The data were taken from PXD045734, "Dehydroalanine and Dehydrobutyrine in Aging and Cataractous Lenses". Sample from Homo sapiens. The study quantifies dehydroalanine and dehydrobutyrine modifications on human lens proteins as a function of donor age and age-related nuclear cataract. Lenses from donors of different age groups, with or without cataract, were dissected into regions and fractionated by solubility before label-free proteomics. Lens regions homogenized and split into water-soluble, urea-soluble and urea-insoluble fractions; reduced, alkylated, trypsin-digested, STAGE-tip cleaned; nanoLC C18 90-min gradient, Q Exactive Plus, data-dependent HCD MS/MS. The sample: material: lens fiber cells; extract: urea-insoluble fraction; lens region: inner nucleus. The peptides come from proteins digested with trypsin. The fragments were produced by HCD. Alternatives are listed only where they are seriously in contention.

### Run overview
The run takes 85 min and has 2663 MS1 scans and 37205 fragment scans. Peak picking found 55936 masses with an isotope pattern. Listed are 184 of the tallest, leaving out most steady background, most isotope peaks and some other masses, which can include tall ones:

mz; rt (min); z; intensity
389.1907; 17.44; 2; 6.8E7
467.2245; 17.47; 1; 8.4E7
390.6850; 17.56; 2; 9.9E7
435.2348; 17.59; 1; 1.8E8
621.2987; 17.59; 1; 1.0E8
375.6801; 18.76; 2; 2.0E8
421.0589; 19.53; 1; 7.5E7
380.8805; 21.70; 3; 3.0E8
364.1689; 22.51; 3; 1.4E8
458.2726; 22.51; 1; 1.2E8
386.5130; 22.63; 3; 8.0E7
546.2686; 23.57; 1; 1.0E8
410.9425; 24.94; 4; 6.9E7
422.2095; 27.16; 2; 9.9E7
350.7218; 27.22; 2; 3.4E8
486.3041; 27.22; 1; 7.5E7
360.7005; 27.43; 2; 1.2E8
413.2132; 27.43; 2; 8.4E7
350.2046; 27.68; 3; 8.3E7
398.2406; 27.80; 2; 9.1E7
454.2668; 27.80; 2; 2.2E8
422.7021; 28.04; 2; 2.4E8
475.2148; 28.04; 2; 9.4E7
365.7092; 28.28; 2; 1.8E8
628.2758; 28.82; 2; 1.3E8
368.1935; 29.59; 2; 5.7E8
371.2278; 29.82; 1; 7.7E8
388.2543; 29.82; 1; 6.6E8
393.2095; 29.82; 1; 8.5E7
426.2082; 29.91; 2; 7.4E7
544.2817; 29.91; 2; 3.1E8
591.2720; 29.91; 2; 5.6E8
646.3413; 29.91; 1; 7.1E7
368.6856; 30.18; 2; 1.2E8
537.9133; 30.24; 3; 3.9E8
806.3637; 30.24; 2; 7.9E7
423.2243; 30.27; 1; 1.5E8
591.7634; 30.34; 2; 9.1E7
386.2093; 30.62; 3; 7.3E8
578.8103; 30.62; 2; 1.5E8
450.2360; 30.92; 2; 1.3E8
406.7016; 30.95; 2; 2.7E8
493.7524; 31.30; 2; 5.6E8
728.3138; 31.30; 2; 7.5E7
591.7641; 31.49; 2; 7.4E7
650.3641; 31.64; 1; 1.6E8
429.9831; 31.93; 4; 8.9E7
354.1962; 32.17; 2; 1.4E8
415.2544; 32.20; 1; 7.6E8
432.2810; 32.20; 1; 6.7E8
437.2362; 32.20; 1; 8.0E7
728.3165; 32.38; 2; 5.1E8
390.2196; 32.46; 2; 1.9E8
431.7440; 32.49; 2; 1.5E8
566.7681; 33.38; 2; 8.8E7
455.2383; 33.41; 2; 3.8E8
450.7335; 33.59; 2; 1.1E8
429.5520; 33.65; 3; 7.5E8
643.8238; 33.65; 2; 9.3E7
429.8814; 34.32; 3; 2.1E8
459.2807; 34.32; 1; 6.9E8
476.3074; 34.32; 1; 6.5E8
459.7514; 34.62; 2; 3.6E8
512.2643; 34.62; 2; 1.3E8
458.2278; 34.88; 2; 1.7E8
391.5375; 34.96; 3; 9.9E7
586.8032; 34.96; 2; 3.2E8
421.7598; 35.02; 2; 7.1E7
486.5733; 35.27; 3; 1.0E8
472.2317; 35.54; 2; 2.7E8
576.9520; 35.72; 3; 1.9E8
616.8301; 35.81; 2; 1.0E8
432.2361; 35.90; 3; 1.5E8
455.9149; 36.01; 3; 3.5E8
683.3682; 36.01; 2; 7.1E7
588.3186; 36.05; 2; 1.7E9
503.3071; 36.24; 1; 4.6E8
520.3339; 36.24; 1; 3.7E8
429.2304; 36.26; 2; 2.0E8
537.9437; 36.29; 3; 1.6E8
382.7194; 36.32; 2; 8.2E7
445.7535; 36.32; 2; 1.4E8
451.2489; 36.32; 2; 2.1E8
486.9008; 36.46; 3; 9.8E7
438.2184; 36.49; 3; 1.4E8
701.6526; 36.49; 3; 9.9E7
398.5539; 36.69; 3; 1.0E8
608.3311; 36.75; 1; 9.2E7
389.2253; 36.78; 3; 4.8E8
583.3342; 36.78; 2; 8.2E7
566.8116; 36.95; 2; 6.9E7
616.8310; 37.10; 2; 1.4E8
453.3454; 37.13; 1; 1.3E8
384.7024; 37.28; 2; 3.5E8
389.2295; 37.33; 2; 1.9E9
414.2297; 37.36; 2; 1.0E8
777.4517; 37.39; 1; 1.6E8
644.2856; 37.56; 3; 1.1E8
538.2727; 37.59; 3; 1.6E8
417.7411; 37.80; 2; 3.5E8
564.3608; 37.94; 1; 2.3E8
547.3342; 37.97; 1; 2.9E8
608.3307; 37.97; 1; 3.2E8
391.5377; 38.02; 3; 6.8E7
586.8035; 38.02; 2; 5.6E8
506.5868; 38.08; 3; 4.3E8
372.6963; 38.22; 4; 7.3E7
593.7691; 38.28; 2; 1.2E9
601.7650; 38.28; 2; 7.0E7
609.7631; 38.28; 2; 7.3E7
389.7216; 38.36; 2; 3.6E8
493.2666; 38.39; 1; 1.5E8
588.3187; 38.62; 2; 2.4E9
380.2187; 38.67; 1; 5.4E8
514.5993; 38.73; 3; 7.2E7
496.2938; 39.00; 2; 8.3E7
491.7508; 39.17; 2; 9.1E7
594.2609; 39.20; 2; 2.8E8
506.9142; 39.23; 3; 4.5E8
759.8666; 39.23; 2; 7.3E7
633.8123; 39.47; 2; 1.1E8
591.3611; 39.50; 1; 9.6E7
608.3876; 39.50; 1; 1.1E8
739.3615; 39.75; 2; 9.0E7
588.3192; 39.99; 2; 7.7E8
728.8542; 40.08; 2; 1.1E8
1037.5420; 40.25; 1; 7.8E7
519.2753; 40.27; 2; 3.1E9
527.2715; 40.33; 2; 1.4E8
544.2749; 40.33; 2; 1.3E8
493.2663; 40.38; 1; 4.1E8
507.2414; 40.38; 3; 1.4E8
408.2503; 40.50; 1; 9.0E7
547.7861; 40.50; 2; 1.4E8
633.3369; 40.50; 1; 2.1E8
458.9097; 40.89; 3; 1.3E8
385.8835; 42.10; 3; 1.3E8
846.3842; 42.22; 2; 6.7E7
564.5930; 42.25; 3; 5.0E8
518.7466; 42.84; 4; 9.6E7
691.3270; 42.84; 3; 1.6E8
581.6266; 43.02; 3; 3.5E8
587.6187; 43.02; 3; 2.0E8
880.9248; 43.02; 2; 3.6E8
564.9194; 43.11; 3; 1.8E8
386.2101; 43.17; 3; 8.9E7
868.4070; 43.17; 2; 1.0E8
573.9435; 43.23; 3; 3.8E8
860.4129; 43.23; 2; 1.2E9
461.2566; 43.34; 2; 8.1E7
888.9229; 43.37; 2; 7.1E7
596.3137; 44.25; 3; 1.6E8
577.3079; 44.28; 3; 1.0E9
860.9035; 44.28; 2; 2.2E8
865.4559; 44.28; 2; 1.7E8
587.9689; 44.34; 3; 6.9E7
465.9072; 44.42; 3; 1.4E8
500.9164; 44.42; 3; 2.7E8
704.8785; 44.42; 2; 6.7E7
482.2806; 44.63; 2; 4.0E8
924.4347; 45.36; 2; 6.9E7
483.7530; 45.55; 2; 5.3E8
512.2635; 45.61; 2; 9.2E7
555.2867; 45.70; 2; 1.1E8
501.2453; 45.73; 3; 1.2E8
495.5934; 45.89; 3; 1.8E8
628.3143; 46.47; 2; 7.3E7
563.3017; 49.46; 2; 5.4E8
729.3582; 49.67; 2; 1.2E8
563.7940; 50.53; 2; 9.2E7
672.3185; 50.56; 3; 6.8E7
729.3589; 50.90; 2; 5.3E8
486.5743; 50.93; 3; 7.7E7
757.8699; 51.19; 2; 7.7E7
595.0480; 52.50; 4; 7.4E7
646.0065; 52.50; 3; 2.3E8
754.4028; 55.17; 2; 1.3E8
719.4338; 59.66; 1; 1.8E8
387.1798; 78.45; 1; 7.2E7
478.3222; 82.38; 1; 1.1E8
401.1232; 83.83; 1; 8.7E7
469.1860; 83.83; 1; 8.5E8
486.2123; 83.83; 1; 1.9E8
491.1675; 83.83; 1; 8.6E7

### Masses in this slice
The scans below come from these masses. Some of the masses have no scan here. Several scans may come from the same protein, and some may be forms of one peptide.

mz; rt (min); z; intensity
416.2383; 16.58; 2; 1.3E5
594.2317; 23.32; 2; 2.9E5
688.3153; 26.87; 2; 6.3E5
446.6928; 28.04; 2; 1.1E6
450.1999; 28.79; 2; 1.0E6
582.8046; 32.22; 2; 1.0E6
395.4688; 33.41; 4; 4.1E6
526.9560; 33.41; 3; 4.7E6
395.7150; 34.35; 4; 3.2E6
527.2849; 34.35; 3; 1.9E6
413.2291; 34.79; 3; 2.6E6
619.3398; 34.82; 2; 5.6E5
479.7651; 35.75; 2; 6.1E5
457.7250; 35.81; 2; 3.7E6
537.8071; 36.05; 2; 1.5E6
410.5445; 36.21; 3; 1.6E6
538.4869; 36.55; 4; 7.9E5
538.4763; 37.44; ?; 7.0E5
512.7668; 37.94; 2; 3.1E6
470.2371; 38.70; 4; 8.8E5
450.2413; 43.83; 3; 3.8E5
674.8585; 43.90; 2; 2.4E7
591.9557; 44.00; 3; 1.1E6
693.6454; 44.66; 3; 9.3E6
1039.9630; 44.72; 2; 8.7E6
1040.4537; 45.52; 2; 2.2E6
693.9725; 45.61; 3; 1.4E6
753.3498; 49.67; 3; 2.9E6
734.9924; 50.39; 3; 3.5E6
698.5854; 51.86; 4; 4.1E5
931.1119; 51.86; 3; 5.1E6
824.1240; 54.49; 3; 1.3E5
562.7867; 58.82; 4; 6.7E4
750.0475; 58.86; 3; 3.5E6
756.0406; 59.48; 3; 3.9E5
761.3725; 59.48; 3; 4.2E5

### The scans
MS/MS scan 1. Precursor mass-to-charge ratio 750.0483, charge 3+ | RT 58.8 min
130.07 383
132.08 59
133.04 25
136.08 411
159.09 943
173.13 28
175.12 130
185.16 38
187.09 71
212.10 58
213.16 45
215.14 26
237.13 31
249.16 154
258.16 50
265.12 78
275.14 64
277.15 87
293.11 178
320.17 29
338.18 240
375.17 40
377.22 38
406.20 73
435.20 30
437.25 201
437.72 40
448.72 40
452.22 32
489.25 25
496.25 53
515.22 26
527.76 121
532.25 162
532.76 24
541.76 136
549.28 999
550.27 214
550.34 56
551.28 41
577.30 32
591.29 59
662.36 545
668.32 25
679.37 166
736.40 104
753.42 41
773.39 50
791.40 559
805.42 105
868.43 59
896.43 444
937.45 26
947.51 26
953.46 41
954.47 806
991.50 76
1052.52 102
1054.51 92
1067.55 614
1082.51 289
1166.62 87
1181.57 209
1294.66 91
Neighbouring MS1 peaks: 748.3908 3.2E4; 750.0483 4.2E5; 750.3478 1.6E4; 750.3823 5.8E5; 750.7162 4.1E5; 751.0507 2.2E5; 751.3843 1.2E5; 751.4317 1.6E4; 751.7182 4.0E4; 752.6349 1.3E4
Peaks accounted for: {"y1 +R": 175.12, "y3 +NY": 452.22, "y4 +P": 549.28, "y4^2+": 275.14, "y5 +L": 662.36, "y6 +E": 791.40, "y7 +Y": 954.47, "y8 +L": 1067.55, "y9 +V": 1166.62, "b3 +SLH": 338.18, "b4 +V": 437.25, "b6 +LE": 679.37, "b7 +G": 736.40, "b8 +C[+57.0215]": 896.43, "b8^2+": 448.72, "b9 +W": 1082.51, "b9^2+": 541.76, "b10 +V": 1181.57, "b10^2+": 591.29, "b11 +L": 1294.66, "y3-17": 435.20, "y4-17": 532.25, "y6-18": 773.39, "y7-17": 937.45, "b3-18": 320.17, "a2": 173.13, "a8": 868.43, "a9": 1054.51, "VL-28 internal": 185.16, "PN internal": 212.10, "VL internal": 213.16, "HV internal": 237.13, "LY-28 internal": 249.16, "YE-28 internal": 265.12, "LY internal": 277.15, "YE internal": 293.11, "PNY internal": 375.17, "LYE internal": 406.20, "Imm-C(cam)": 133.04, "Imm-Y": 136.08, "Imm-W": 159.09}
Candidate sequences:
1. SLHVLEGC[+57.0215]WVLYELPNYR (prob. 99%)

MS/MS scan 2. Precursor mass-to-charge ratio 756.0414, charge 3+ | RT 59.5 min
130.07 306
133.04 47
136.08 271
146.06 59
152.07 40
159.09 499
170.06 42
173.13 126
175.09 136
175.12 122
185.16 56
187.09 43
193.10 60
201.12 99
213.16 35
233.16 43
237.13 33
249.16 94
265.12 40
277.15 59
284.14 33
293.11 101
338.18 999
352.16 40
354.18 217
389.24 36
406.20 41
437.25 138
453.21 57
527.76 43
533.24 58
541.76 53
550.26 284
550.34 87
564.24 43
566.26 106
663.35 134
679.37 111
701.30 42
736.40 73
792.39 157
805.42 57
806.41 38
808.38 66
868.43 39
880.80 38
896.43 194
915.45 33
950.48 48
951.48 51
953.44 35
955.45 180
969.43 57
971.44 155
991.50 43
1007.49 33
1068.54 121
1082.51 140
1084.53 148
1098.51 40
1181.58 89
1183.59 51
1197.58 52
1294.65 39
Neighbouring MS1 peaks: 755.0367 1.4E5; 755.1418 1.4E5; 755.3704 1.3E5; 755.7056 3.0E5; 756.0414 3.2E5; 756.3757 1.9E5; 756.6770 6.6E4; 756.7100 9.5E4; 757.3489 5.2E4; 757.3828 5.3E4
Peaks accounted for: {"y1 +R": 175.12, "b2 +SL": 201.12, "b3 +H": 338.18, "b4 +V": 437.25, "b5 +L": 550.34, "b6 +E": 679.37, "b7 +G": 736.40, "b8 +C[+57.0215]": 896.43, "b9 +W": 1082.51, "b9^2+": 541.76, "b10 +V": 1181.58, "b11 +L": 1294.65, "a2": 173.13, "a8": 868.43, "VL-28 internal": 185.16, "VL internal": 213.16, "HV internal": 237.13, "LY-28 internal": 249.16, "YE-28 internal": 265.12, "LY internal": 277.15, "YE internal": 293.11, "LYE internal": 406.20, "Imm-C(cam)": 133.04, "Imm-Y": 136.08, "Imm-W": 159.09}
Candidate sequences:
1. SLHVLEGC[+57.0215]WVLYEMPNYR (prob. 90%)

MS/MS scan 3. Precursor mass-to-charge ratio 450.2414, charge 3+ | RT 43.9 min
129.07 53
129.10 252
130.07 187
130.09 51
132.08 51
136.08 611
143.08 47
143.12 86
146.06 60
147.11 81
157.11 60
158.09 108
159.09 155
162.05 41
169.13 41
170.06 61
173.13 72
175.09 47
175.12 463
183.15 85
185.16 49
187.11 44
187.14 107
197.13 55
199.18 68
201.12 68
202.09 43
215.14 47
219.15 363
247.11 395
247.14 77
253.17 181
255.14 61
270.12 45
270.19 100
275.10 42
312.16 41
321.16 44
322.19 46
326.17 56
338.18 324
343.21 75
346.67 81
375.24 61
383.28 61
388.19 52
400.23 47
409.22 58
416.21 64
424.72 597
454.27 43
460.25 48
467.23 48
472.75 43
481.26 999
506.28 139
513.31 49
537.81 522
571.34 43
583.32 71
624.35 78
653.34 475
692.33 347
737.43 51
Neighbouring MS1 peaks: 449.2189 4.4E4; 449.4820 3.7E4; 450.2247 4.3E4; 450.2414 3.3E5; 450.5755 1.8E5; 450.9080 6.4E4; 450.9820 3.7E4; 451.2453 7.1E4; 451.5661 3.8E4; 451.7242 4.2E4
Peaks accounted for: {"y1 +R": 175.12, "y2 +Y": 338.18, "y3 +E": 467.23, "y5 +PQ": 692.33, "y5^2+": 346.67, "y6^2+ +R": 424.72, "y7^2+ +L": 481.26, "y8^2+ +L": 537.81, "b2 +[-17.0265]-QY": 275.10, "b3 +L": 388.19, "y1-18": 157.11, "y1-17": 158.09, "y2-17": 321.16, "y6-17^2+": 416.21, "y7-17^2+": 472.75, "a2": 247.11, "LR internal": 270.19, "LLR internal": 383.28, "Imm-Y": 136.08}
Candidate sequences:
1. [-17.0265]-QYLLRPQEYR (prob. 99%)

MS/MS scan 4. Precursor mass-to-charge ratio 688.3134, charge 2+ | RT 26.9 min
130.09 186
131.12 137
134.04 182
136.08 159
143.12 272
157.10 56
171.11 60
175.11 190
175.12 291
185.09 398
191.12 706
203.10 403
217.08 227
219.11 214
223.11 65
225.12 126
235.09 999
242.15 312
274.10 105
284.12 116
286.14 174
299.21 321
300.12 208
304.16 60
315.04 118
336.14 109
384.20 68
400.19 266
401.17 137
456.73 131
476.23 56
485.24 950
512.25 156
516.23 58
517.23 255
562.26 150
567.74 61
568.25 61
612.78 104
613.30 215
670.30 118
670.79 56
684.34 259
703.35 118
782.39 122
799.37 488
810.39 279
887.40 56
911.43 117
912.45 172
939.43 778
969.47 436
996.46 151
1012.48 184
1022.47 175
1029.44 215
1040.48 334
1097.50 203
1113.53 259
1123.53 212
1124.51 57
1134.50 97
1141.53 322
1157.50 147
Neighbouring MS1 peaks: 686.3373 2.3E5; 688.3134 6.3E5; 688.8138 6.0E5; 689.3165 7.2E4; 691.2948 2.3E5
Peaks accounted for: {"y1 +D": 134.04, "y2 +T": 235.09, "y3 +T": 336.14, "y9": 1029.44, "y10 +Q": 1157.50, "b2 +AF": 219.11, "b7": 810.39, "b8 +E": 939.43, "b9 +T": 1040.48, "b10 +T": 1141.53, "y2-18": 217.08, "b9-18": 1022.47, "b10-18": 1123.53, "b10-18^2+": 562.26, "b11-18^2+": 612.78, "a2": 191.12, "a7": 782.39, "a8": 911.43, "a9": 1012.48, "a10": 1113.53, "Imm-Y": 136.08}
Candidate sequences:
1. AFQGRSYETTTD (prob. 99%)

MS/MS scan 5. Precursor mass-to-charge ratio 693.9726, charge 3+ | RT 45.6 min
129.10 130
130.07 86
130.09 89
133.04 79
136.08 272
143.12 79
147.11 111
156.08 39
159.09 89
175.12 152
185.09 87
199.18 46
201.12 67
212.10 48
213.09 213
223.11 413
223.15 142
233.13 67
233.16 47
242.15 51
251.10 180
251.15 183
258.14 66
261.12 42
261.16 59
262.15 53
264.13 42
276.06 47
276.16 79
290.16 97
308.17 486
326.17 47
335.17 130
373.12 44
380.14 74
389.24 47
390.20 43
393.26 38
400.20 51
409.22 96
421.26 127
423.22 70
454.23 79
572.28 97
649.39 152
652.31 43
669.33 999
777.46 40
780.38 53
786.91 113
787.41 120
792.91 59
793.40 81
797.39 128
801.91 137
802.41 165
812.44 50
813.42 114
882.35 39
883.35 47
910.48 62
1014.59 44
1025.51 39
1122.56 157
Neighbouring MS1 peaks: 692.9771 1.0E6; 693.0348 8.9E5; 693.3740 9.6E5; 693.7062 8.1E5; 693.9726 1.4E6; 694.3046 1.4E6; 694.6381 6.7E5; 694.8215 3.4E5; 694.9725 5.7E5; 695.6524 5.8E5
Peaks accounted for: {"y1 +R": 175.12, "y2 +S": 262.15, "y3 +F": 409.22, "y4 +Y": 572.28, "y5 +P": 669.33, "y5^2+": 335.17, "y6 +Q": 797.39, "y7 +L": 910.48, "y8 +N[+0.9840]": 1025.51, "y9 +P": 1122.56, "b2 +SY": 251.10, "b3 +E": 380.14, "y5-17": 652.31, "y6-18^2+": 390.20, "a2": 223.11, "PN[+0.9840]-28 internal": 185.09, "PN[+0.9840] internal": 213.09, "PY-28 internal": 233.13, "LQ internal": 242.15, "PY internal": 261.12, "DC[+57.0215] internal": 276.06, "PN[+0.9840]L internal": 326.17, "DC[+57.0215]P internal": 373.12, "PN[+0.9840]LQ internal": 454.23, "Imm-C(cam)": 133.04, "Imm-Y": 136.08}
Candidate sequences:
1. SYETTTDC[+57.0215]PN[+0.9840]LQPYFSR (prob. 98%)

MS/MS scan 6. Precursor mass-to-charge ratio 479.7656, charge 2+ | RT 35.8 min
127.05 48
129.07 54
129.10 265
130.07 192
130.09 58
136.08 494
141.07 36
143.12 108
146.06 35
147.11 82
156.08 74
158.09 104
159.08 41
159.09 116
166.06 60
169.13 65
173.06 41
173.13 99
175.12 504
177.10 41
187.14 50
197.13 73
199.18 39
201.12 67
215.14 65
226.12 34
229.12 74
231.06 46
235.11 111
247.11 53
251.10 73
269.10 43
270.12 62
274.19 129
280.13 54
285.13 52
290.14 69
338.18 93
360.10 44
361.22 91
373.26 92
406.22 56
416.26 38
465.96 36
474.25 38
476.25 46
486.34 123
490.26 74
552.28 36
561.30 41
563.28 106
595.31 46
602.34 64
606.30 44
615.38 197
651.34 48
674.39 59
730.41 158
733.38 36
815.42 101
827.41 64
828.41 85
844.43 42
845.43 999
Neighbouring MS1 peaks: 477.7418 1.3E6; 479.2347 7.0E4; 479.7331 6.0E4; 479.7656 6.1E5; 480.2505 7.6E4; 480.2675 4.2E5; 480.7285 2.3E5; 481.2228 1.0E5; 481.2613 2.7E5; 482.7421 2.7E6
Peaks accounted for: {"y1 +R": 175.12, "y2 +V": 274.19, "y3 +V": 373.26, "y4 +L": 486.34, "y5 +E": 615.38, "y6 +N[+0.9840]": 730.41, "y7 +D": 845.43, "b2 +ID": 229.12, "y1-17": 158.09, "y7-17": 828.41, "a2": 201.12, "DN[+0.9840] internal": 231.06, "DN[+0.9840]E internal": 360.10}
Candidate sequences:
1. IDN[+0.9840]ELVVR (prob. 99%)

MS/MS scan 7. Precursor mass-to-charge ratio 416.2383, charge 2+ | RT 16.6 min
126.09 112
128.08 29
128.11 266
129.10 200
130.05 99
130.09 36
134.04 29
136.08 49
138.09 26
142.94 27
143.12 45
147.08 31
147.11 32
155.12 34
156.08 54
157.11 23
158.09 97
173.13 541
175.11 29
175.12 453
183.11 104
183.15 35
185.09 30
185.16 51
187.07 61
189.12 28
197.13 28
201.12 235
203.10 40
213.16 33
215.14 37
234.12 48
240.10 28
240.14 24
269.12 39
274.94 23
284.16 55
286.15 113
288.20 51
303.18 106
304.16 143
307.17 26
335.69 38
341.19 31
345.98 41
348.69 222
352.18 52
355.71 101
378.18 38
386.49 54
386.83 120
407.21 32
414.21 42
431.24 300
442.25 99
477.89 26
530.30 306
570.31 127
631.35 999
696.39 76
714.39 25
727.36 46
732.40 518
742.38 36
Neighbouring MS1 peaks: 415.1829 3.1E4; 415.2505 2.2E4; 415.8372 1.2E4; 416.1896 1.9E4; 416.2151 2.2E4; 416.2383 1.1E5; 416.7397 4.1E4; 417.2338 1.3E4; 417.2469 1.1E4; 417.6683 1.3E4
Peaks accounted for: {"y1 +R": 175.12, "y2 +Q": 303.18, "y3 +Q": 431.24, "y4 +V": 530.30, "y5 +T": 631.35, "y6 +T": 732.40, "b2 +VT": 201.12, "y1-18": 157.11, "y1-17": 158.09, "y2-17": 286.15, "y3-17": 414.21, "y5-18^2+": 307.17, "y6-18": 714.39, "b2-18": 183.11, "b3-18": 284.16, "a2": 173.13, "TT-18 internal": 185.09, "TT internal": 203.10}
Candidate sequences:
1. VTTVQQR (prob. 99%)

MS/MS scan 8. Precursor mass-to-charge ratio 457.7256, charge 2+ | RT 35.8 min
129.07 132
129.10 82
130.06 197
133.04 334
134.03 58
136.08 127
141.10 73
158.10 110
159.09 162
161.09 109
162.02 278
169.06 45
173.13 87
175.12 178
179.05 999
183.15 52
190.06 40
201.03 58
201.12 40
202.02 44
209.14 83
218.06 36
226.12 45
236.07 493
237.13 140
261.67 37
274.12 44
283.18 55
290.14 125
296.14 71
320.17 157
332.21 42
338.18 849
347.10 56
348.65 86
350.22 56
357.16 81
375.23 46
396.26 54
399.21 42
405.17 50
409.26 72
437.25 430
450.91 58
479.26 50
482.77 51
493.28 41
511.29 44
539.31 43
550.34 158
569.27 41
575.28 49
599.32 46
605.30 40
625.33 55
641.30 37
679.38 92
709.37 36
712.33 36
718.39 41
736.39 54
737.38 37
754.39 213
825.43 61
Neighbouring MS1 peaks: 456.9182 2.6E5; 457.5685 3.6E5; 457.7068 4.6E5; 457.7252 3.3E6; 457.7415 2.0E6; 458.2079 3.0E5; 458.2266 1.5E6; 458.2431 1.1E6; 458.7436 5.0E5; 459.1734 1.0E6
Compared with scan 1, the neutral mass is about 1333.69 Da lighter. Shared peaks include scan 1's b3, b4, b6 and b7.
Peaks accounted for: {"y1 +C[+57.0215]": 179.05, "y2 +G": 236.07, "b2 +SL": 201.12, "b3 +H": 338.18, "b4 +V": 437.25, "b5 +L": 550.34, "b6 +E": 679.38, "b7 +G": 736.39, "y2-18": 218.06, "y3-18": 347.10, "b3-18": 320.17, "b7-18": 718.39, "a2": 173.13, "a4": 409.26, "HV-28 internal": 209.14, "HV internal": 237.13, "LHV internal": 350.22, "HVLE internal": 479.26, "Imm-C(cam)": 133.04}
Candidate sequences:
1. SLHVLEGC[+57.0215] (prob. 99%)

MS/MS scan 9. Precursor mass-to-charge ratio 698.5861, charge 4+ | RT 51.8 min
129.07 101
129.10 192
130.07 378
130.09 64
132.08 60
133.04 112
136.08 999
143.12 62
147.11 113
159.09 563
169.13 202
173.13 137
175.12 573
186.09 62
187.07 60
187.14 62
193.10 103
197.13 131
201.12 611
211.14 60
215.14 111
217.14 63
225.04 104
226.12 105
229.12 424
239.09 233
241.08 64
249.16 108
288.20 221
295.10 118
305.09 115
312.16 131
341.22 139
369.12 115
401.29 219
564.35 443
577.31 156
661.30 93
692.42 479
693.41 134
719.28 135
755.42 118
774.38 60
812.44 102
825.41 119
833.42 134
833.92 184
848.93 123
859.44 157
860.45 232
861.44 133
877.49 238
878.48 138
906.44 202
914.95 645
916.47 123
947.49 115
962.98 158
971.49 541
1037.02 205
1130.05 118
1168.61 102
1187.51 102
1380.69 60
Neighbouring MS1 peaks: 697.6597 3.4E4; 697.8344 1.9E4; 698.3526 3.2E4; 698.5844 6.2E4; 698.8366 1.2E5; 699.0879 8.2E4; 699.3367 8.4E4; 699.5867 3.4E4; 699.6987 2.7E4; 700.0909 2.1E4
Peaks accounted for: {"y1 +R": 175.12, "y2 +L": 288.20, "y3 +L": 401.29, "y4 +Y": 564.35, "y5 +Q": 692.42, "y7 +GQ": 877.49, "y9 +YQ": 1168.61, "y11 +PN[+0.9840]": 1380.69, "y13^2+ +ER": 833.42, "y14^2+ +Y": 914.95, "y15^2+ +L": 971.49, "y16^2+ +M": 1037.02, "y17^2+ +W": 1130.05, "b2 +VE": 229.12, "b6": 719.28, "y7-17": 860.45, "y14-17^2+": 906.44, "y15-17^2+": 962.98, "b19-17^2+": 1187.51, "a2": 201.12, "QG internal": 186.09, "SGC[+57.0215] internal": 305.09, "Imm-C(cam)": 133.04, "Imm-Y": 136.08, "Imm-W": 159.09, "y13^2+ M+1": 833.92}
Candidate sequences:
1. VESGC[+57.0215]WMLYERPN[+0.9840]YQGQQYLLR (prob. 85%)
2. VESGC[+57.0215]WMLYERPNYQ[+0.9840]GQQYLLR (prob. 5%)

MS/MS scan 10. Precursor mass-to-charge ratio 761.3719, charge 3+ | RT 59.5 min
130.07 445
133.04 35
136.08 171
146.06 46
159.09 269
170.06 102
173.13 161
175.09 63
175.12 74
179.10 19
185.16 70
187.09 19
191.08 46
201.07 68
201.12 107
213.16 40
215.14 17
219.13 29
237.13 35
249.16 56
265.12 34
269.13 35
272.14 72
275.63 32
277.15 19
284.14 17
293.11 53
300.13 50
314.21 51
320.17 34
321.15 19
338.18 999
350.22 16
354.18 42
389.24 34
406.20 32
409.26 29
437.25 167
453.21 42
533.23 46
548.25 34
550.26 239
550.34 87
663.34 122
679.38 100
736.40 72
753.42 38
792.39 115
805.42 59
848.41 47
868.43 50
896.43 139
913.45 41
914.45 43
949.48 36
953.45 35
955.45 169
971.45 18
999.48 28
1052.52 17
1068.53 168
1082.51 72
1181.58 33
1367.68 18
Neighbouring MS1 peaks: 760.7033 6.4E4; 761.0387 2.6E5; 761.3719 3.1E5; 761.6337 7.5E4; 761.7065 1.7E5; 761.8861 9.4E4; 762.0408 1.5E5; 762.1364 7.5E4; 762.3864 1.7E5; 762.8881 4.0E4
Peaks accounted for: {"y1 +R": 175.12, "b2 +SL": 201.12, "b3 +H": 338.18, "b4 +V": 437.25, "b4^2+": 219.13, "b5 +L": 550.34, "b6 +E": 679.38, "b7 +G": 736.40, "b8 +C[+57.0215]": 896.43, "b9 +W": 1082.51, "b10 +V": 1181.58, "y2-17": 321.15, "y4-17": 548.25, "b3-18": 320.17, "a2": 173.13, "a4": 409.26, "a8": 868.43, "VL-28 internal": 185.16, "VL internal": 213.16, "HV internal": 237.13, "LY-28 internal": 249.16, "YE-28 internal": 265.12, "LY internal": 277.15, "YE internal": 293.11, "LHV internal": 350.22, "LYE internal": 406.20, "Imm-C(cam)": 133.04, "Imm-Y": 136.08, "Imm-W": 159.09}
Candidate sequences:
1. SLHVLEGC[+57.0215]WVLYEMP[+15.9949]NYR (prob. 45%)
2. SLHVLEGC[+57.0215]WVLYEM[+15.9949]PNYR (prob. 40%)

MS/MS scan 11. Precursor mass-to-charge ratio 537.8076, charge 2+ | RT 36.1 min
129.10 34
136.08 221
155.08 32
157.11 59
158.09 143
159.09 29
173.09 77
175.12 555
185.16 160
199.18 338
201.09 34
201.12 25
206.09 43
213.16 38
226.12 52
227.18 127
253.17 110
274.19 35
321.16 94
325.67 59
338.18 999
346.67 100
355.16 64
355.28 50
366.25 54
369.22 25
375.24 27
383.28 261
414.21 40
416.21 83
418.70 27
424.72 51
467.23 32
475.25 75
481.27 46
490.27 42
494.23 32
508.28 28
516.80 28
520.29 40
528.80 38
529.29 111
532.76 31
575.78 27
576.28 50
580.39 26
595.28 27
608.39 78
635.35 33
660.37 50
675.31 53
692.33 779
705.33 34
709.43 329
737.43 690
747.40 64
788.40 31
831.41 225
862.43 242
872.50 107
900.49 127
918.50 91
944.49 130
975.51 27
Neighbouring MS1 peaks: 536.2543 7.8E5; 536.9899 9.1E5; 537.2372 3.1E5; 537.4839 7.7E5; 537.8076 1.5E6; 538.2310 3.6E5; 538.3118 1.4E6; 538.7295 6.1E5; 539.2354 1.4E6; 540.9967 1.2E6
Relative to scan 3, the neutral mass is about 274.10 Da lighter. Shared peaks include that scan's y1, y2, y3, y5, y5^2+, y6^2+ and y7^2+.
Peaks accounted for: {"y1 +R": 175.12, "y2 +Y": 338.18, "y3 +E": 467.23, "y4 +Q": 595.28, "y5 +P": 692.33, "y5^2+": 346.67, "y6^2+ +R": 424.72, "y7^2+ +L": 481.27, "b2 +LL": 227.18, "b3 +R": 383.28, "b5 +PQ": 608.39, "b6 +E": 737.43, "b6^2+": 369.22, "b7 +Y": 900.49, "y1-18": 157.11, "y1-17": 158.09, "y2-17": 321.16, "y5-17": 675.31, "y6-17": 831.41, "y6-17^2+": 416.21, "y7-17": 944.49, "b3-17": 366.25, "a2": 199.18, "a3": 355.28, "a5": 580.39, "a6": 709.43, "a7": 872.50, "p-18^2+": 528.80, "p-17^2+": 529.29, "PQ internal": 226.12, "PQE internal": 355.16, "Imm-Y": 136.08}
Candidate sequences:
1. LLRPQEYR (prob. 99%)

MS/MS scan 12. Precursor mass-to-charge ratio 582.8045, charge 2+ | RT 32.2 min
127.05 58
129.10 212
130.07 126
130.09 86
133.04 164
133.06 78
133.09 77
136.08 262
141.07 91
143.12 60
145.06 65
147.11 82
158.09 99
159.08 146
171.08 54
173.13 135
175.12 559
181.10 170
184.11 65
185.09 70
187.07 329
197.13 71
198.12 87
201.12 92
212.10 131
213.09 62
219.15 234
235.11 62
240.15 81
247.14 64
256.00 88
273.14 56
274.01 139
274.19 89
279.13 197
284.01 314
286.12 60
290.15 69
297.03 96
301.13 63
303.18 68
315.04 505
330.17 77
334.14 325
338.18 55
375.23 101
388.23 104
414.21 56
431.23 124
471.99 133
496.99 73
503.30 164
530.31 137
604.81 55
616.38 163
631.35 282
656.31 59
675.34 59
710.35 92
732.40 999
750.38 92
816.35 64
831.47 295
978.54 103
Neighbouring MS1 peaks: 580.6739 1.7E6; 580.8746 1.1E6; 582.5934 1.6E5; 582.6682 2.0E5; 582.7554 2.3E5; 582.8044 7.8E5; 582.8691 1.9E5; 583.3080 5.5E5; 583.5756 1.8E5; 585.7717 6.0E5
Relative to scan 7, the neutral mass is about 333.13 Da heavier. Shared peaks include scan 7's y1, y2, y3, y4, y5 and y6.
Peaks accounted for: {"y1 +R": 175.12, "y2 +Q": 303.18, "y3 +Q": 431.23, "y4 +V": 530.31, "y5 +T": 631.35, "y6 +T": 732.40, "y7 +V": 831.47, "y8 +F": 978.54, "b2 +GE": 187.07, "b3 +F": 334.14, "y1-17": 158.09, "y3-17": 414.21, "a2": 159.08}
Candidate sequences:
1. GEFVTTVQQR (prob. 99%)

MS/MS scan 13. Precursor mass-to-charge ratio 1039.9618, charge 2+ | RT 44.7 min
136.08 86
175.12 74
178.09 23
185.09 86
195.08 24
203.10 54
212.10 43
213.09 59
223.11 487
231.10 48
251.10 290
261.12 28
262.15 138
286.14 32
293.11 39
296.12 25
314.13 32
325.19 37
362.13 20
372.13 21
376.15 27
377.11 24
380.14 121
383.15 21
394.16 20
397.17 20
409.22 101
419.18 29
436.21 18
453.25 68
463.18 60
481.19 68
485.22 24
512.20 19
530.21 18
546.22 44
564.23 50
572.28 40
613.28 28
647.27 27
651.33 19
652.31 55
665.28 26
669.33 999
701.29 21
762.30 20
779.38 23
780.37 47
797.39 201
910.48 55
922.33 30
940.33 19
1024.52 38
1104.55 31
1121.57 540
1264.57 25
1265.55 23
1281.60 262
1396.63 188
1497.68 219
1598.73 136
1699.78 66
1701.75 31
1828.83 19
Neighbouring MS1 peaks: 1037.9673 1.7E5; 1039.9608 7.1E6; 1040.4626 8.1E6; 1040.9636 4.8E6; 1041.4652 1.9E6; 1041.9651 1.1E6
Compared with scan 5, the neutral mass is about 0.99 Da lighter. The peaks in common include scan 5's b3, y1, y2, y3, y4, y5, y6 and y7. Moved by the same mass: scan 5's y8 to 1024.52, y9 to 1121.57.
Peaks accounted for: {"y1 +R": 175.12, "y2 +S": 262.15, "y3 +F": 409.22, "y4 +Y": 572.28, "y5 +P": 669.33, "y6 +Q": 797.39, "y7 +L": 910.48, "y8 +N": 1024.52, "y9 +P": 1121.57, "y10 +C[+57.0215]": 1281.60, "y11 +D": 1396.63, "y12 +T": 1497.68, "y13 +T": 1598.73, "y14 +T": 1699.78, "y15 +E": 1828.83, "b2 +SY": 251.10, "b3 +E": 380.14, "b4 +T": 481.19, "y5-18": 651.33, "y5-17": 652.31, "y6-18": 779.38, "y6-17": 780.37, "y9-17": 1104.55, "y10-17": 1264.57, "b3-18": 362.13, "b4-18": 463.18, "b5-18": 564.23, "b6-18": 665.28, "b8-18": 940.33, "a2": 223.11, "TT-18 internal": 185.09, "TT internal": 203.10, "PN internal": 212.10, "ET-18 internal": 213.09, "ET internal": 231.10, "PY internal": 261.12, "YE internal": 293.11, "PNL internal": 325.19, "C[+57.0215]PN internal": 372.13, "YET-18 internal": 376.15, "TDC[+57.0215] internal": 377.11, "YET internal": 394.16, "TTTD internal": 419.18, "PNLQ internal": 453.25, "C[+57.0215]PNL internal": 485.22, "Imm-Y": 136.08}
Candidate sequences:
1. SYETTTDC[+57.0215]PNLQPYFSR (prob. 99%)

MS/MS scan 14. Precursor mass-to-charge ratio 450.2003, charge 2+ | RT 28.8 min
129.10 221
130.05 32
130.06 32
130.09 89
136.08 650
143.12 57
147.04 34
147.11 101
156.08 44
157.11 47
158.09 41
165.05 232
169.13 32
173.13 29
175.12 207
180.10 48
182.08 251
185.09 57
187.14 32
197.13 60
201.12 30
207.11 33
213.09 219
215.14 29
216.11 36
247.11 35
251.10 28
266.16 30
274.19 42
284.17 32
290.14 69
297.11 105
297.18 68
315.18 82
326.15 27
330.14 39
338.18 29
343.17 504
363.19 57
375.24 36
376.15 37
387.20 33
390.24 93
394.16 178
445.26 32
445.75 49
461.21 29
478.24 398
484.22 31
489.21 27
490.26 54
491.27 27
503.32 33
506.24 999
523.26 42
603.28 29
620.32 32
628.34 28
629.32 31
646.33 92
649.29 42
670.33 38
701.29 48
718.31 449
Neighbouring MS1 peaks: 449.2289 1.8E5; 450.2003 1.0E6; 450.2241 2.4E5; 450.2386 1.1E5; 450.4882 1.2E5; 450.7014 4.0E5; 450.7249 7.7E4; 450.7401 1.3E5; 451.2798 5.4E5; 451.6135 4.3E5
Peaks accounted for: {"y1 +Y": 182.08, "y2 +D": 297.11, "y3 +P": 394.16, "b3 +RGE": 343.17, "b4 +Y": 506.24, "b5 +P": 603.28, "b6 +D": 718.31, "y3-18": 376.15, "b3-17": 326.15, "b4-17": 489.21, "b6-17": 701.29, "a3": 315.18, "a4": 478.24, "PD-28 internal": 185.09, "PD internal": 213.09, "Imm-Y": 136.08}
Candidate sequences:
1. RGEYPDY (prob. 90%)

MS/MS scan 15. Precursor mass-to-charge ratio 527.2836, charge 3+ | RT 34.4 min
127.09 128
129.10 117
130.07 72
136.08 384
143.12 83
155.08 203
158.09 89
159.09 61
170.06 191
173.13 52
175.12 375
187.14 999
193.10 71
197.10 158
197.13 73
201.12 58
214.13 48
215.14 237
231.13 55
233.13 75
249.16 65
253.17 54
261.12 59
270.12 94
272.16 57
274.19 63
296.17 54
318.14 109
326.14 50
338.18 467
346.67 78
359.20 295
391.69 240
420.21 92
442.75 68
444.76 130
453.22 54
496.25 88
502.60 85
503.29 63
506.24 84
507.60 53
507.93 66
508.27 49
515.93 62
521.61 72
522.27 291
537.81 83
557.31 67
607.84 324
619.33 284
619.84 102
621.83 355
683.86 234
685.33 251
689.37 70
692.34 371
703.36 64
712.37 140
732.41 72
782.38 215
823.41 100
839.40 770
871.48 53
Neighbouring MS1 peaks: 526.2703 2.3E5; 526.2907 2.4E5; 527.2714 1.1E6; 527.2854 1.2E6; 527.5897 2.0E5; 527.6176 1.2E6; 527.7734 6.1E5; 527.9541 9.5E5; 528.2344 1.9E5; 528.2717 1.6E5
Relative to scan 11, the neutral mass is about 505.23 Da heavier. Recurring here: scan 11's y1, y2, y5 and y5^2+. Shifted by that mass, divided by the ion's charge: that scan's b2 to 732.41 (b6 here), b6^2+ to 621.83 (b10^2+ here).
Peaks accounted for: {"y1 +R": 175.12, "y2 +Y": 338.18, "y5 +PQE": 692.34, "y5^2+": 346.67, "y8^2+ +LLR": 537.81, "y10^2+ +Q[+0.9840]Y": 683.86, "y11^3+ +R": 508.27, "b2 +GR": 214.13, "b4 +Q[+0.9840]Y": 506.24, "b6 +LL": 732.41, "b7^2+ +R": 444.76, "b9^2+ +PQ": 557.31, "b10^2+ +E": 621.83, "b11^2+ +Y": 703.36, "y1-17": 158.09, "b2-17": 197.10, "b3-17": 326.14, "b7-17": 871.48, "p-17^3+": 521.61, "Imm-Y": 136.08}
Candidate sequences:
1. GRQ[+0.9840]YLLRPQEYR (prob. 98%)

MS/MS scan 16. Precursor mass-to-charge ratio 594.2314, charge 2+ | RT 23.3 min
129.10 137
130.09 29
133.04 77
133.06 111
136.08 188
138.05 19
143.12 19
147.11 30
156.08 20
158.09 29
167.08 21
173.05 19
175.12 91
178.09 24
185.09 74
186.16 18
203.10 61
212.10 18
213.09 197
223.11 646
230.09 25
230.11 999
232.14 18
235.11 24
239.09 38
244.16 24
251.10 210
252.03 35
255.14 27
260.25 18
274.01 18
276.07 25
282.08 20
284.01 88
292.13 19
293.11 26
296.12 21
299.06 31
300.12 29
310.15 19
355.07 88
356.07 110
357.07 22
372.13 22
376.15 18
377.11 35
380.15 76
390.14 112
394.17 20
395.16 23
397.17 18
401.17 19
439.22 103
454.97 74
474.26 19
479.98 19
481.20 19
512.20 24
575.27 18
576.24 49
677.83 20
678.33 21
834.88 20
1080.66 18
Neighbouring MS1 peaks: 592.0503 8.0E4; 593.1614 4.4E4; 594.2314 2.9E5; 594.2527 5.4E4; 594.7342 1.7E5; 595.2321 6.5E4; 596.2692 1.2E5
Compared with scan 13, the neutral mass is about 891.46 Da lighter. Recurring here: that scan's b2, b3 and b4. Moved by the same mass: that scan's y8 to 133.06 (y1 here), y9 to 230.11 (y2 here), y10 to 390.14 (y3 here).
Peaks accounted for: {"y1 +N": 133.06, "y2 +P": 230.11, "y3 +C[+57.0215]": 390.14, "b2 +SY": 251.10, "b3 +E": 380.15, "b4 +T": 481.20, "y2-18": 212.10, "y2-17": 213.09, "y3-18": 372.13, "a2": 223.11, "TT-18 internal": 185.09, "TT internal": 203.10, "DC[+57.0215] internal": 276.07, "YE internal": 293.11, "TDC[+57.0215] internal": 377.11, "Imm-C(cam)": 133.04, "Imm-Y": 136.08}
Candidate sequences:
1. SYETTTDC[+57.0215]PN (prob. 99%)

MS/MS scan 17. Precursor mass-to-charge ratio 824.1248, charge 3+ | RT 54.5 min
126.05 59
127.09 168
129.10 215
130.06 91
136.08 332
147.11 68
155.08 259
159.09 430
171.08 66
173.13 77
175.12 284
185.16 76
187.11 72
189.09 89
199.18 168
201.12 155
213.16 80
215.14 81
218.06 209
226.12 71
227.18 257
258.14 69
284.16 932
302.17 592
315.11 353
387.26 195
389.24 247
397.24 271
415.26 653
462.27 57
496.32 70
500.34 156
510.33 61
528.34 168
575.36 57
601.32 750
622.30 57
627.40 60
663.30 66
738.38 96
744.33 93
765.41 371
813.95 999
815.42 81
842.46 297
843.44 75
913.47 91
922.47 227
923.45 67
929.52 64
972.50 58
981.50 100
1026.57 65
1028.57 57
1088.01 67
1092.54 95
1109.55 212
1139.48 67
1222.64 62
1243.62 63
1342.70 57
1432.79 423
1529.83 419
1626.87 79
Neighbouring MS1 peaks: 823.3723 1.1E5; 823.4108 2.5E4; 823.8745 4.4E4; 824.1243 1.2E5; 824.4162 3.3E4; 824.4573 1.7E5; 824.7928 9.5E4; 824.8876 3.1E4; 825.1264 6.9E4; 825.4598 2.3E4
Peaks accounted for: {"y1 +K": 147.11, "y3 +LE": 389.24, "y5 +PN[+0.9840]": 601.32, "y6 +H": 738.38, "y9 +TAA": 981.50, "y10 +Q": 1109.55, "y11 +I": 1222.64, "y13 +PL": 1432.79, "y14 +P": 1529.83, "y14^2+": 765.41, "y15 +P": 1626.87, "y15^2+": 813.95, "y16^2+ +G": 842.46, "y17^2+ +C[+57.0215]": 922.47, "b2 +ST": 189.09, "b3 +L": 302.17, "b4 +I": 415.26, "b5 +L": 528.34, "b6 +V": 627.40, "y1-18": 129.10, "y2-18": 258.14, "y10-17": 1092.54, "y17-18^2+": 913.47, "b2-18": 171.08, "b3-18": 284.16, "b4-18": 397.24, "b5-18": 510.33, "a4": 387.26, "a5": 500.34, "GP-28 internal": 127.09, "GP internal": 155.08, "LV-28 internal": 185.16, "LI-28 internal": 199.18, "LV internal": 213.16, "TL internal": 215.14, "C[+57.0215]G internal": 218.06, "LI internal": 227.18, "C[+57.0215]GP internal": 315.11}
Candidate sequences:
1. STLILVC[+57.0215]GPPPLIQTAAHPN[+0.9840]LEK (prob. 98%)

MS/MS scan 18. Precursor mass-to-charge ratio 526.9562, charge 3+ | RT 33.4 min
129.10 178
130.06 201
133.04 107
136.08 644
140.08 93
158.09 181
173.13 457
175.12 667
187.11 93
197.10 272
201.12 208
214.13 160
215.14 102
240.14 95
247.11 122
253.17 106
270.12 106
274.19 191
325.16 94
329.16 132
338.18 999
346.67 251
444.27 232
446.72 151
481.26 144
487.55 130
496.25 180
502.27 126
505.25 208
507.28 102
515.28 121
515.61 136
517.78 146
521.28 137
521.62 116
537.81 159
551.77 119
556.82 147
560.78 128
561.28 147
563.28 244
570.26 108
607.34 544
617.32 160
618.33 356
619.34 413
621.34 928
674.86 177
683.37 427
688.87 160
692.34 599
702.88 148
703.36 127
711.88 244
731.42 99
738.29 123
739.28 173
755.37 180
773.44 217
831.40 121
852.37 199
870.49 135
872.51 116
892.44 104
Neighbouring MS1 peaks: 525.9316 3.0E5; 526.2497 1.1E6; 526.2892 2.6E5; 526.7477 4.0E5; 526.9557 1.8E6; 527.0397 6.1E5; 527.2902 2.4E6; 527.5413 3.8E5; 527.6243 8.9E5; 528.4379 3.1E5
Compared with scan 15, this peptide measures about 0.98 Da lighter. The peaks in common include scan 15's b2, y1, y2, y5, y5^2+ and y8^2+. Moved by the same mass, divided by the ion's charge: that scan's b4 to 505.25, b6 to 731.42, b7^2+ to 444.27, b9^2+ to 556.82, b10^2+ to 621.34.
Peaks accounted for: {"y1 +R": 175.12, "y2 +Y": 338.18, "y5 +PQE": 692.34, "y5^2+": 346.67, "y7^2+ +LR": 481.26, "y8^2+ +L": 537.81, "y9^2+ +Y": 619.34, "y10^2+ +Q": 683.37, "b2 +GR": 214.13, "b4 +QY": 505.25, "b5 +L": 618.33, "b6 +L": 731.42, "b7^2+ +R": 444.27, "b9^2+ +PQ": 556.82, "b10^2+ +E": 621.34, "b11^2+ +Y": 702.88, "y1-17": 158.09, "y6-17": 831.40, "y10-17^2+": 674.86, "b2-17": 197.10, "b3-17": 325.16, "b7-17": 870.49, "p-17^3+": 521.28, "Imm-Y": 136.08}
Candidate sequences:
1. GRQYLLRPQEYR (prob. 99%)

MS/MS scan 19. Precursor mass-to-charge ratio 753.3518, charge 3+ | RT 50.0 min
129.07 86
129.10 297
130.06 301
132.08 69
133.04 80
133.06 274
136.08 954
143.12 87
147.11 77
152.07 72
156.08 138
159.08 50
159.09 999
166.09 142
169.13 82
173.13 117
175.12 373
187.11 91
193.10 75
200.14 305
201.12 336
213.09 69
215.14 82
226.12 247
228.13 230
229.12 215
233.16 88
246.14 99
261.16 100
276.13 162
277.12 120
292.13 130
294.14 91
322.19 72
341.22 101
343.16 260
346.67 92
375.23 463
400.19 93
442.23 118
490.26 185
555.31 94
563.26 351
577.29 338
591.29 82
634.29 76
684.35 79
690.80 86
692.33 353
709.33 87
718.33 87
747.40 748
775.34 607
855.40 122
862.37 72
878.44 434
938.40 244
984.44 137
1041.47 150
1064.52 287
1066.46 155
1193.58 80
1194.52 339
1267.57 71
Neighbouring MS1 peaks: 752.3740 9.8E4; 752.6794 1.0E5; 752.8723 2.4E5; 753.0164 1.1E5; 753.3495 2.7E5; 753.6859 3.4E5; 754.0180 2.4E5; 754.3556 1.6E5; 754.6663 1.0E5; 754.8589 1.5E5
Peaks accounted for: {"y1 +R": 175.12, "y3 +SI": 375.23, "y4 +D": 490.26, "y5 +S": 577.29, "y7 +GL": 747.40, "y8 +M": 878.44, "y9 +W": 1064.52, "b3 +[+57.0215]-RGE": 400.19, "b4 +Y": 563.26, "b6 +PD": 775.34, "b7 +Y": 938.40, "b8 +Q": 1066.46, "b9 +Q": 1194.52, "b10^2+ +W": 690.80, "LS-28 internal": 173.13, "LS internal": 201.12, "PD internal": 213.09, "YQ internal": 292.13, "Imm-Y": 136.08, "Imm-W": 159.09}
Candidate sequences:
1. [+57.0215]-RGEYPDYQQWMGLSDSIR (prob. 40%)
2. RGE[+57.0215]YPDYQQWMGLSDSIR (prob. 25%)

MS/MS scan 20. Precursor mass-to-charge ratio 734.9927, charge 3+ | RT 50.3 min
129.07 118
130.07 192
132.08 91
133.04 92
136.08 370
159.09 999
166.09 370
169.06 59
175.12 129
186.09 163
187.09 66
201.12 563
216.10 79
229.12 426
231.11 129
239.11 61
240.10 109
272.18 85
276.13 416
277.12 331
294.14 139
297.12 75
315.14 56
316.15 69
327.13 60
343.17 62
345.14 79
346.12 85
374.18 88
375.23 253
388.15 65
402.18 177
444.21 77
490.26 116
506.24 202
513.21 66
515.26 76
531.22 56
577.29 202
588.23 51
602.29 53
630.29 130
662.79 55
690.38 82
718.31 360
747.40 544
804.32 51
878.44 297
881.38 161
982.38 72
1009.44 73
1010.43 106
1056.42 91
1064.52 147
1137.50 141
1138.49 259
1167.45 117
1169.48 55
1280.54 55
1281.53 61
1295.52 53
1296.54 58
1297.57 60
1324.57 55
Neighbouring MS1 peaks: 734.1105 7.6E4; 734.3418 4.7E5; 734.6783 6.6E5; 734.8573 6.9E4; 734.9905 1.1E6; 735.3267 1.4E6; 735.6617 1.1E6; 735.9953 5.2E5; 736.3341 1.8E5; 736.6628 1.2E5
Peaks accounted for: {"y1 +R": 175.12, "y3 +SI": 375.23, "y4 +D": 490.26, "y5 +S": 577.29, "y6 +L": 690.38, "y7 +G": 747.40, "y8 +M": 878.44, "y9 +W": 1064.52, "b3 +RGE": 343.17, "b4 +Y": 506.24, "b6 +PD": 718.31, "b7 +Y": 881.38, "b8 +Q": 1009.44, "b9 +Q[+0.9840]": 1138.49, "b10 +W": 1324.57, "b10^2+": 662.79, "LS internal": 201.12, "LSD internal": 316.15, "Imm-Y": 136.08, "Imm-W": 159.09}
Candidate sequences:
1. RGEYPDYQQ[+0.9840]WMGLSDSIR via the M+1 peak (prob. 65%)
2. RGEYPDYQ[+0.9840]QWMGLSDSIR via the M+1 peak (prob. 25%)

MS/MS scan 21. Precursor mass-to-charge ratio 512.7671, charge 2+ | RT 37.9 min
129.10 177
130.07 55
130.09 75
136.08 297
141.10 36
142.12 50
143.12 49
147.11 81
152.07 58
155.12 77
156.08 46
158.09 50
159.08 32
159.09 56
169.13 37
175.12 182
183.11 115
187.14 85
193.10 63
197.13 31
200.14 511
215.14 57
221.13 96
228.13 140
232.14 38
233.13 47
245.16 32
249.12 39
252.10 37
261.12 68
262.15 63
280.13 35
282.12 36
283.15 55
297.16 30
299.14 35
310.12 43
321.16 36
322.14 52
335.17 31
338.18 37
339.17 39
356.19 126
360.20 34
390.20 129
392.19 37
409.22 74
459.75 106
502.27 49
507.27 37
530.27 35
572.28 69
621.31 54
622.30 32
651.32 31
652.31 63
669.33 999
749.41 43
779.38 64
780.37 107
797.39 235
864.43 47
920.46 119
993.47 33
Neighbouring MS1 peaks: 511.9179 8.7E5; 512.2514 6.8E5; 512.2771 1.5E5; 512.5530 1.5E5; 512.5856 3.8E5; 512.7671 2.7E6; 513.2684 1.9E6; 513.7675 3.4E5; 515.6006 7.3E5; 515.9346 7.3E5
Compared with scan 13, this peptide measures about 1054.39 Da lighter. Shared peaks include scan 13's y1, y2, y3, y4, y5 and y6.
Peaks accounted for: {"y1 +R": 175.12, "y2 +S": 262.15, "y3 +F": 409.22, "y4 +Y": 572.28, "y5 +P": 669.33, "y5^2+": 335.17, "y6 +Q": 797.39, "b2 +NL": 228.13, "b3 +Q": 356.19, "y1-17": 158.09, "y3-17": 392.19, "y5-18": 651.32, "y5-17": 652.31, "y6-18": 779.38, "y6-17": 780.37, "y6-18^2+": 390.20, "b3-18": 338.18, "b3-17": 339.17, "a2": 200.14, "PY-28 internal": 233.13, "PY internal": 261.12, "LQPY internal": 502.27, "Imm-Y": 136.08}
Candidate sequences:
1. NLQPYFSR (prob. 99%)

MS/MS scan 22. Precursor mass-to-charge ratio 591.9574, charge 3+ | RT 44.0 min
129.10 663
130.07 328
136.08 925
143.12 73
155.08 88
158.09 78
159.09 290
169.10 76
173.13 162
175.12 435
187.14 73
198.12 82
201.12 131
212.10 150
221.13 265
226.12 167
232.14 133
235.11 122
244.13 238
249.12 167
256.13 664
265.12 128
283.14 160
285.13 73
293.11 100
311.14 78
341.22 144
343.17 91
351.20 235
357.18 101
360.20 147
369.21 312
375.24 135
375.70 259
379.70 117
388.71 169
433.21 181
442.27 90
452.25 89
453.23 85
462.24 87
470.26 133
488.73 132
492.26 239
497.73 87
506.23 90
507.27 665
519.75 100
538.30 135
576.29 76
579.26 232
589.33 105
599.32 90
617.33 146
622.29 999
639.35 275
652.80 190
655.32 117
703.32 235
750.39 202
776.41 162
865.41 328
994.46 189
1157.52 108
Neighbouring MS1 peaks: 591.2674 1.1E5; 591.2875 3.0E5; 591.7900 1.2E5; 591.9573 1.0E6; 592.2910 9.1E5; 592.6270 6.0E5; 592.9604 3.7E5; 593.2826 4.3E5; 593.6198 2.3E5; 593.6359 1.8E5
Peaks accounted for: {"y1 +R": 175.12, "y2 +G": 232.14, "y3 +Q": 360.20, "y4 +F": 507.27, "y5 +D": 622.29, "b3 +[+42.0106]-GKI": 341.22, "b4 +T": 442.27, "b5 +F": 589.33, "y1-17": 158.09, "y3-17": 343.17, "Imm-Y": 136.08}
Candidate sequences:
1. [+42.0106]-GKITFYEDRDFQGR (prob. 85%)

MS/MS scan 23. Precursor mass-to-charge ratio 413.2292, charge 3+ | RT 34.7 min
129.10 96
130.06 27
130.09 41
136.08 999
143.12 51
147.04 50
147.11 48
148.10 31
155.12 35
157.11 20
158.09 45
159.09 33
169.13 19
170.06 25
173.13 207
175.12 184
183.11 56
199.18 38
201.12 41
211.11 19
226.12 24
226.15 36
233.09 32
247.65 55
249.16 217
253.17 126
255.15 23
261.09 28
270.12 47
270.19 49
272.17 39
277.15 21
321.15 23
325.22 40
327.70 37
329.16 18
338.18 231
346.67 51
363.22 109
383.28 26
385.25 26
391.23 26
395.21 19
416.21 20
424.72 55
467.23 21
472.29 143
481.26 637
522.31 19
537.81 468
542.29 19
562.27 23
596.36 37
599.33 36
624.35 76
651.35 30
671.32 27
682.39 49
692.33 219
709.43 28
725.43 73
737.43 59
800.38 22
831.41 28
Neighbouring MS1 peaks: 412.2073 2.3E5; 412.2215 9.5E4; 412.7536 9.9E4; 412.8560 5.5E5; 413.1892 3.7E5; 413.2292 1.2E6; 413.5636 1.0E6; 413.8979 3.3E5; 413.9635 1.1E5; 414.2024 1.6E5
Against scan 11, the neutral mass is about 163.07 Da heavier. The peaks in common include scan 11's y1, y2, y3, y5, y5^2+, y6^2+ and y7^2+.
Peaks accounted for: {"y1 +R": 175.12, "y2 +Y": 338.18, "y3 +E": 467.23, "y5 +PQ": 692.33, "y5^2+": 346.67, "y6^2+ +R": 424.72, "y7^2+ +L": 481.26, "y8^2+ +L": 537.81, "b2 +YL": 277.15, "y1-18": 157.11, "y1-17": 158.09, "y2-17": 321.15, "y6-17": 831.41, "y6-17^2+": 416.21, "a2": 249.16, "PQ internal": 226.12, "LR internal": 270.19, "LLR internal": 383.28, "Imm-Y": 136.08}
Candidate sequences:
1. YLLRPQEYR (prob. 99%)

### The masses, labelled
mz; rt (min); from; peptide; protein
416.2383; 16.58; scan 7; VTTVQQR; MDH1
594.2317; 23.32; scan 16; SYETTTDC[+57.0215]PN; CRYGC
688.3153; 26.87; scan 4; AFQGRSYETTTD; CRYGC
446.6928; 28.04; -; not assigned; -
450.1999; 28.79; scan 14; RGEYPDY; CRYGC (or a close relative)
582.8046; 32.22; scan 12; GEFVTTVQQR; MDH1
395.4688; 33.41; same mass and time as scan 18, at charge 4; GRQYLLRPQEYR; CRYGC
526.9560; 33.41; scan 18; GRQYLLRPQEYR; CRYGC
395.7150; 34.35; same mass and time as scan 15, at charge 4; GRQ[+0.9840]YLLRPQEYR; CRYGC
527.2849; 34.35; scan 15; GRQ[+0.9840]YLLRPQEYR; CRYGC
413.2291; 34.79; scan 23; YLLRPQEYR; CRYGC
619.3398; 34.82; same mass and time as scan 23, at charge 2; YLLRPQEYR; CRYGC
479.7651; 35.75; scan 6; IDN[+0.9840]ELVVR; CYB5R2
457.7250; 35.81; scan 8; SLHVLEGC[+57.0215]; CRYGC (or a close relative)
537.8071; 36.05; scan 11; LLRPQEYR; CRYGC
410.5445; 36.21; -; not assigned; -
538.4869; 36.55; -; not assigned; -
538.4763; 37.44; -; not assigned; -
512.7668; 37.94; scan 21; NLQPYFSR; CRYGC (or a close relative)
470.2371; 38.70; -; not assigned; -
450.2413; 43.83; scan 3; [-17.0265]-QYLLRPQEYR; CRYGC
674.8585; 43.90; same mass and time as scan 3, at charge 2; [-17.0265]-QYLLRPQEYR; CRYGC
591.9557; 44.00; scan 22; [+42.0106]-GKITFYEDRDFQGR; CRYGA
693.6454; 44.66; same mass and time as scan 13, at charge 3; SYETTTDC[+57.0215]PNLQPYFSR; CRYGC
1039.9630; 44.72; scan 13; SYETTTDC[+57.0215]PNLQPYFSR; CRYGC
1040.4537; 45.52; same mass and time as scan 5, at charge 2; SYETTTDC[+57.0215]PN[+0.9840]LQPYFSR; CRYGC
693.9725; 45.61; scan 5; SYETTTDC[+57.0215]PN[+0.9840]LQPYFSR; CRYGC
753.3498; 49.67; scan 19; [+57.0215]-RGEYPDYQQWMGLSDSIR (only a guess); CRYGC (or a close relative), if the peptide is right
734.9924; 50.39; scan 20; RGEYPDYQQ[+0.9840]WMGLSDSIR via the M+1 peak (uncertain); CRYGC (or a close relative)
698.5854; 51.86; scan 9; VESGC[+57.0215]WMLYERPN[+0.9840]YQGQQYLLR (site uncertain); CRYGC
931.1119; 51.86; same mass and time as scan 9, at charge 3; VESGC[+57.0215]WMLYERPN[+0.9840]YQGQQYLLR (site uncertain); CRYGC
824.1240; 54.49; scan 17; STLILVC[+57.0215]GPPPLIQTAAHPN[+0.9840]LEK; CYB5R2
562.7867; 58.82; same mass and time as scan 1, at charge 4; SLHVLEGC[+57.0215]WVLYELPNYR; CRYGC
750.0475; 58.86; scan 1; SLHVLEGC[+57.0215]WVLYELPNYR; CRYGC
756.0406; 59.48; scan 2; SLHVLEGC[+57.0215]WVLYEMPNYR; CRYGA
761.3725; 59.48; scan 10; SLHVLEGC[+57.0215]WVLYEMP[+15.9949]NYR (site uncertain); CRYGA

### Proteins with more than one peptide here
- Scans 1, 3, 4, 5, 8, 9, 11, 13, 14, 15, 16, 18, 20, 21 and 23: 13 peptides of Gamma-crystallin C (CRYGC, P07315). These scans cover residues 11-32, 38-77 and 123-152 of its 174 residues. 4 of the peptides could also come from a close relative. Scan 19 may belong here too.
- Scans 2, 10 and 22: 2 peptides of Gamma-crystallin A (CRYGA, P11844). These scans cover residues 2-15 and 123-140 of its 174 residues.
- Scans 6 and 17: 2 peptides of NADH-cytochrome b5 reductase 2 (CYB5R2, Q6BCY4). These scans cover residues 60-67 and 243-265 of its 276 residues.
- Scans 7 and 12: 2 peptides of Malate dehydrogenase, cytoplasmic (MDH1, P40925). These scans cover residues 221-230 of its 334 residues.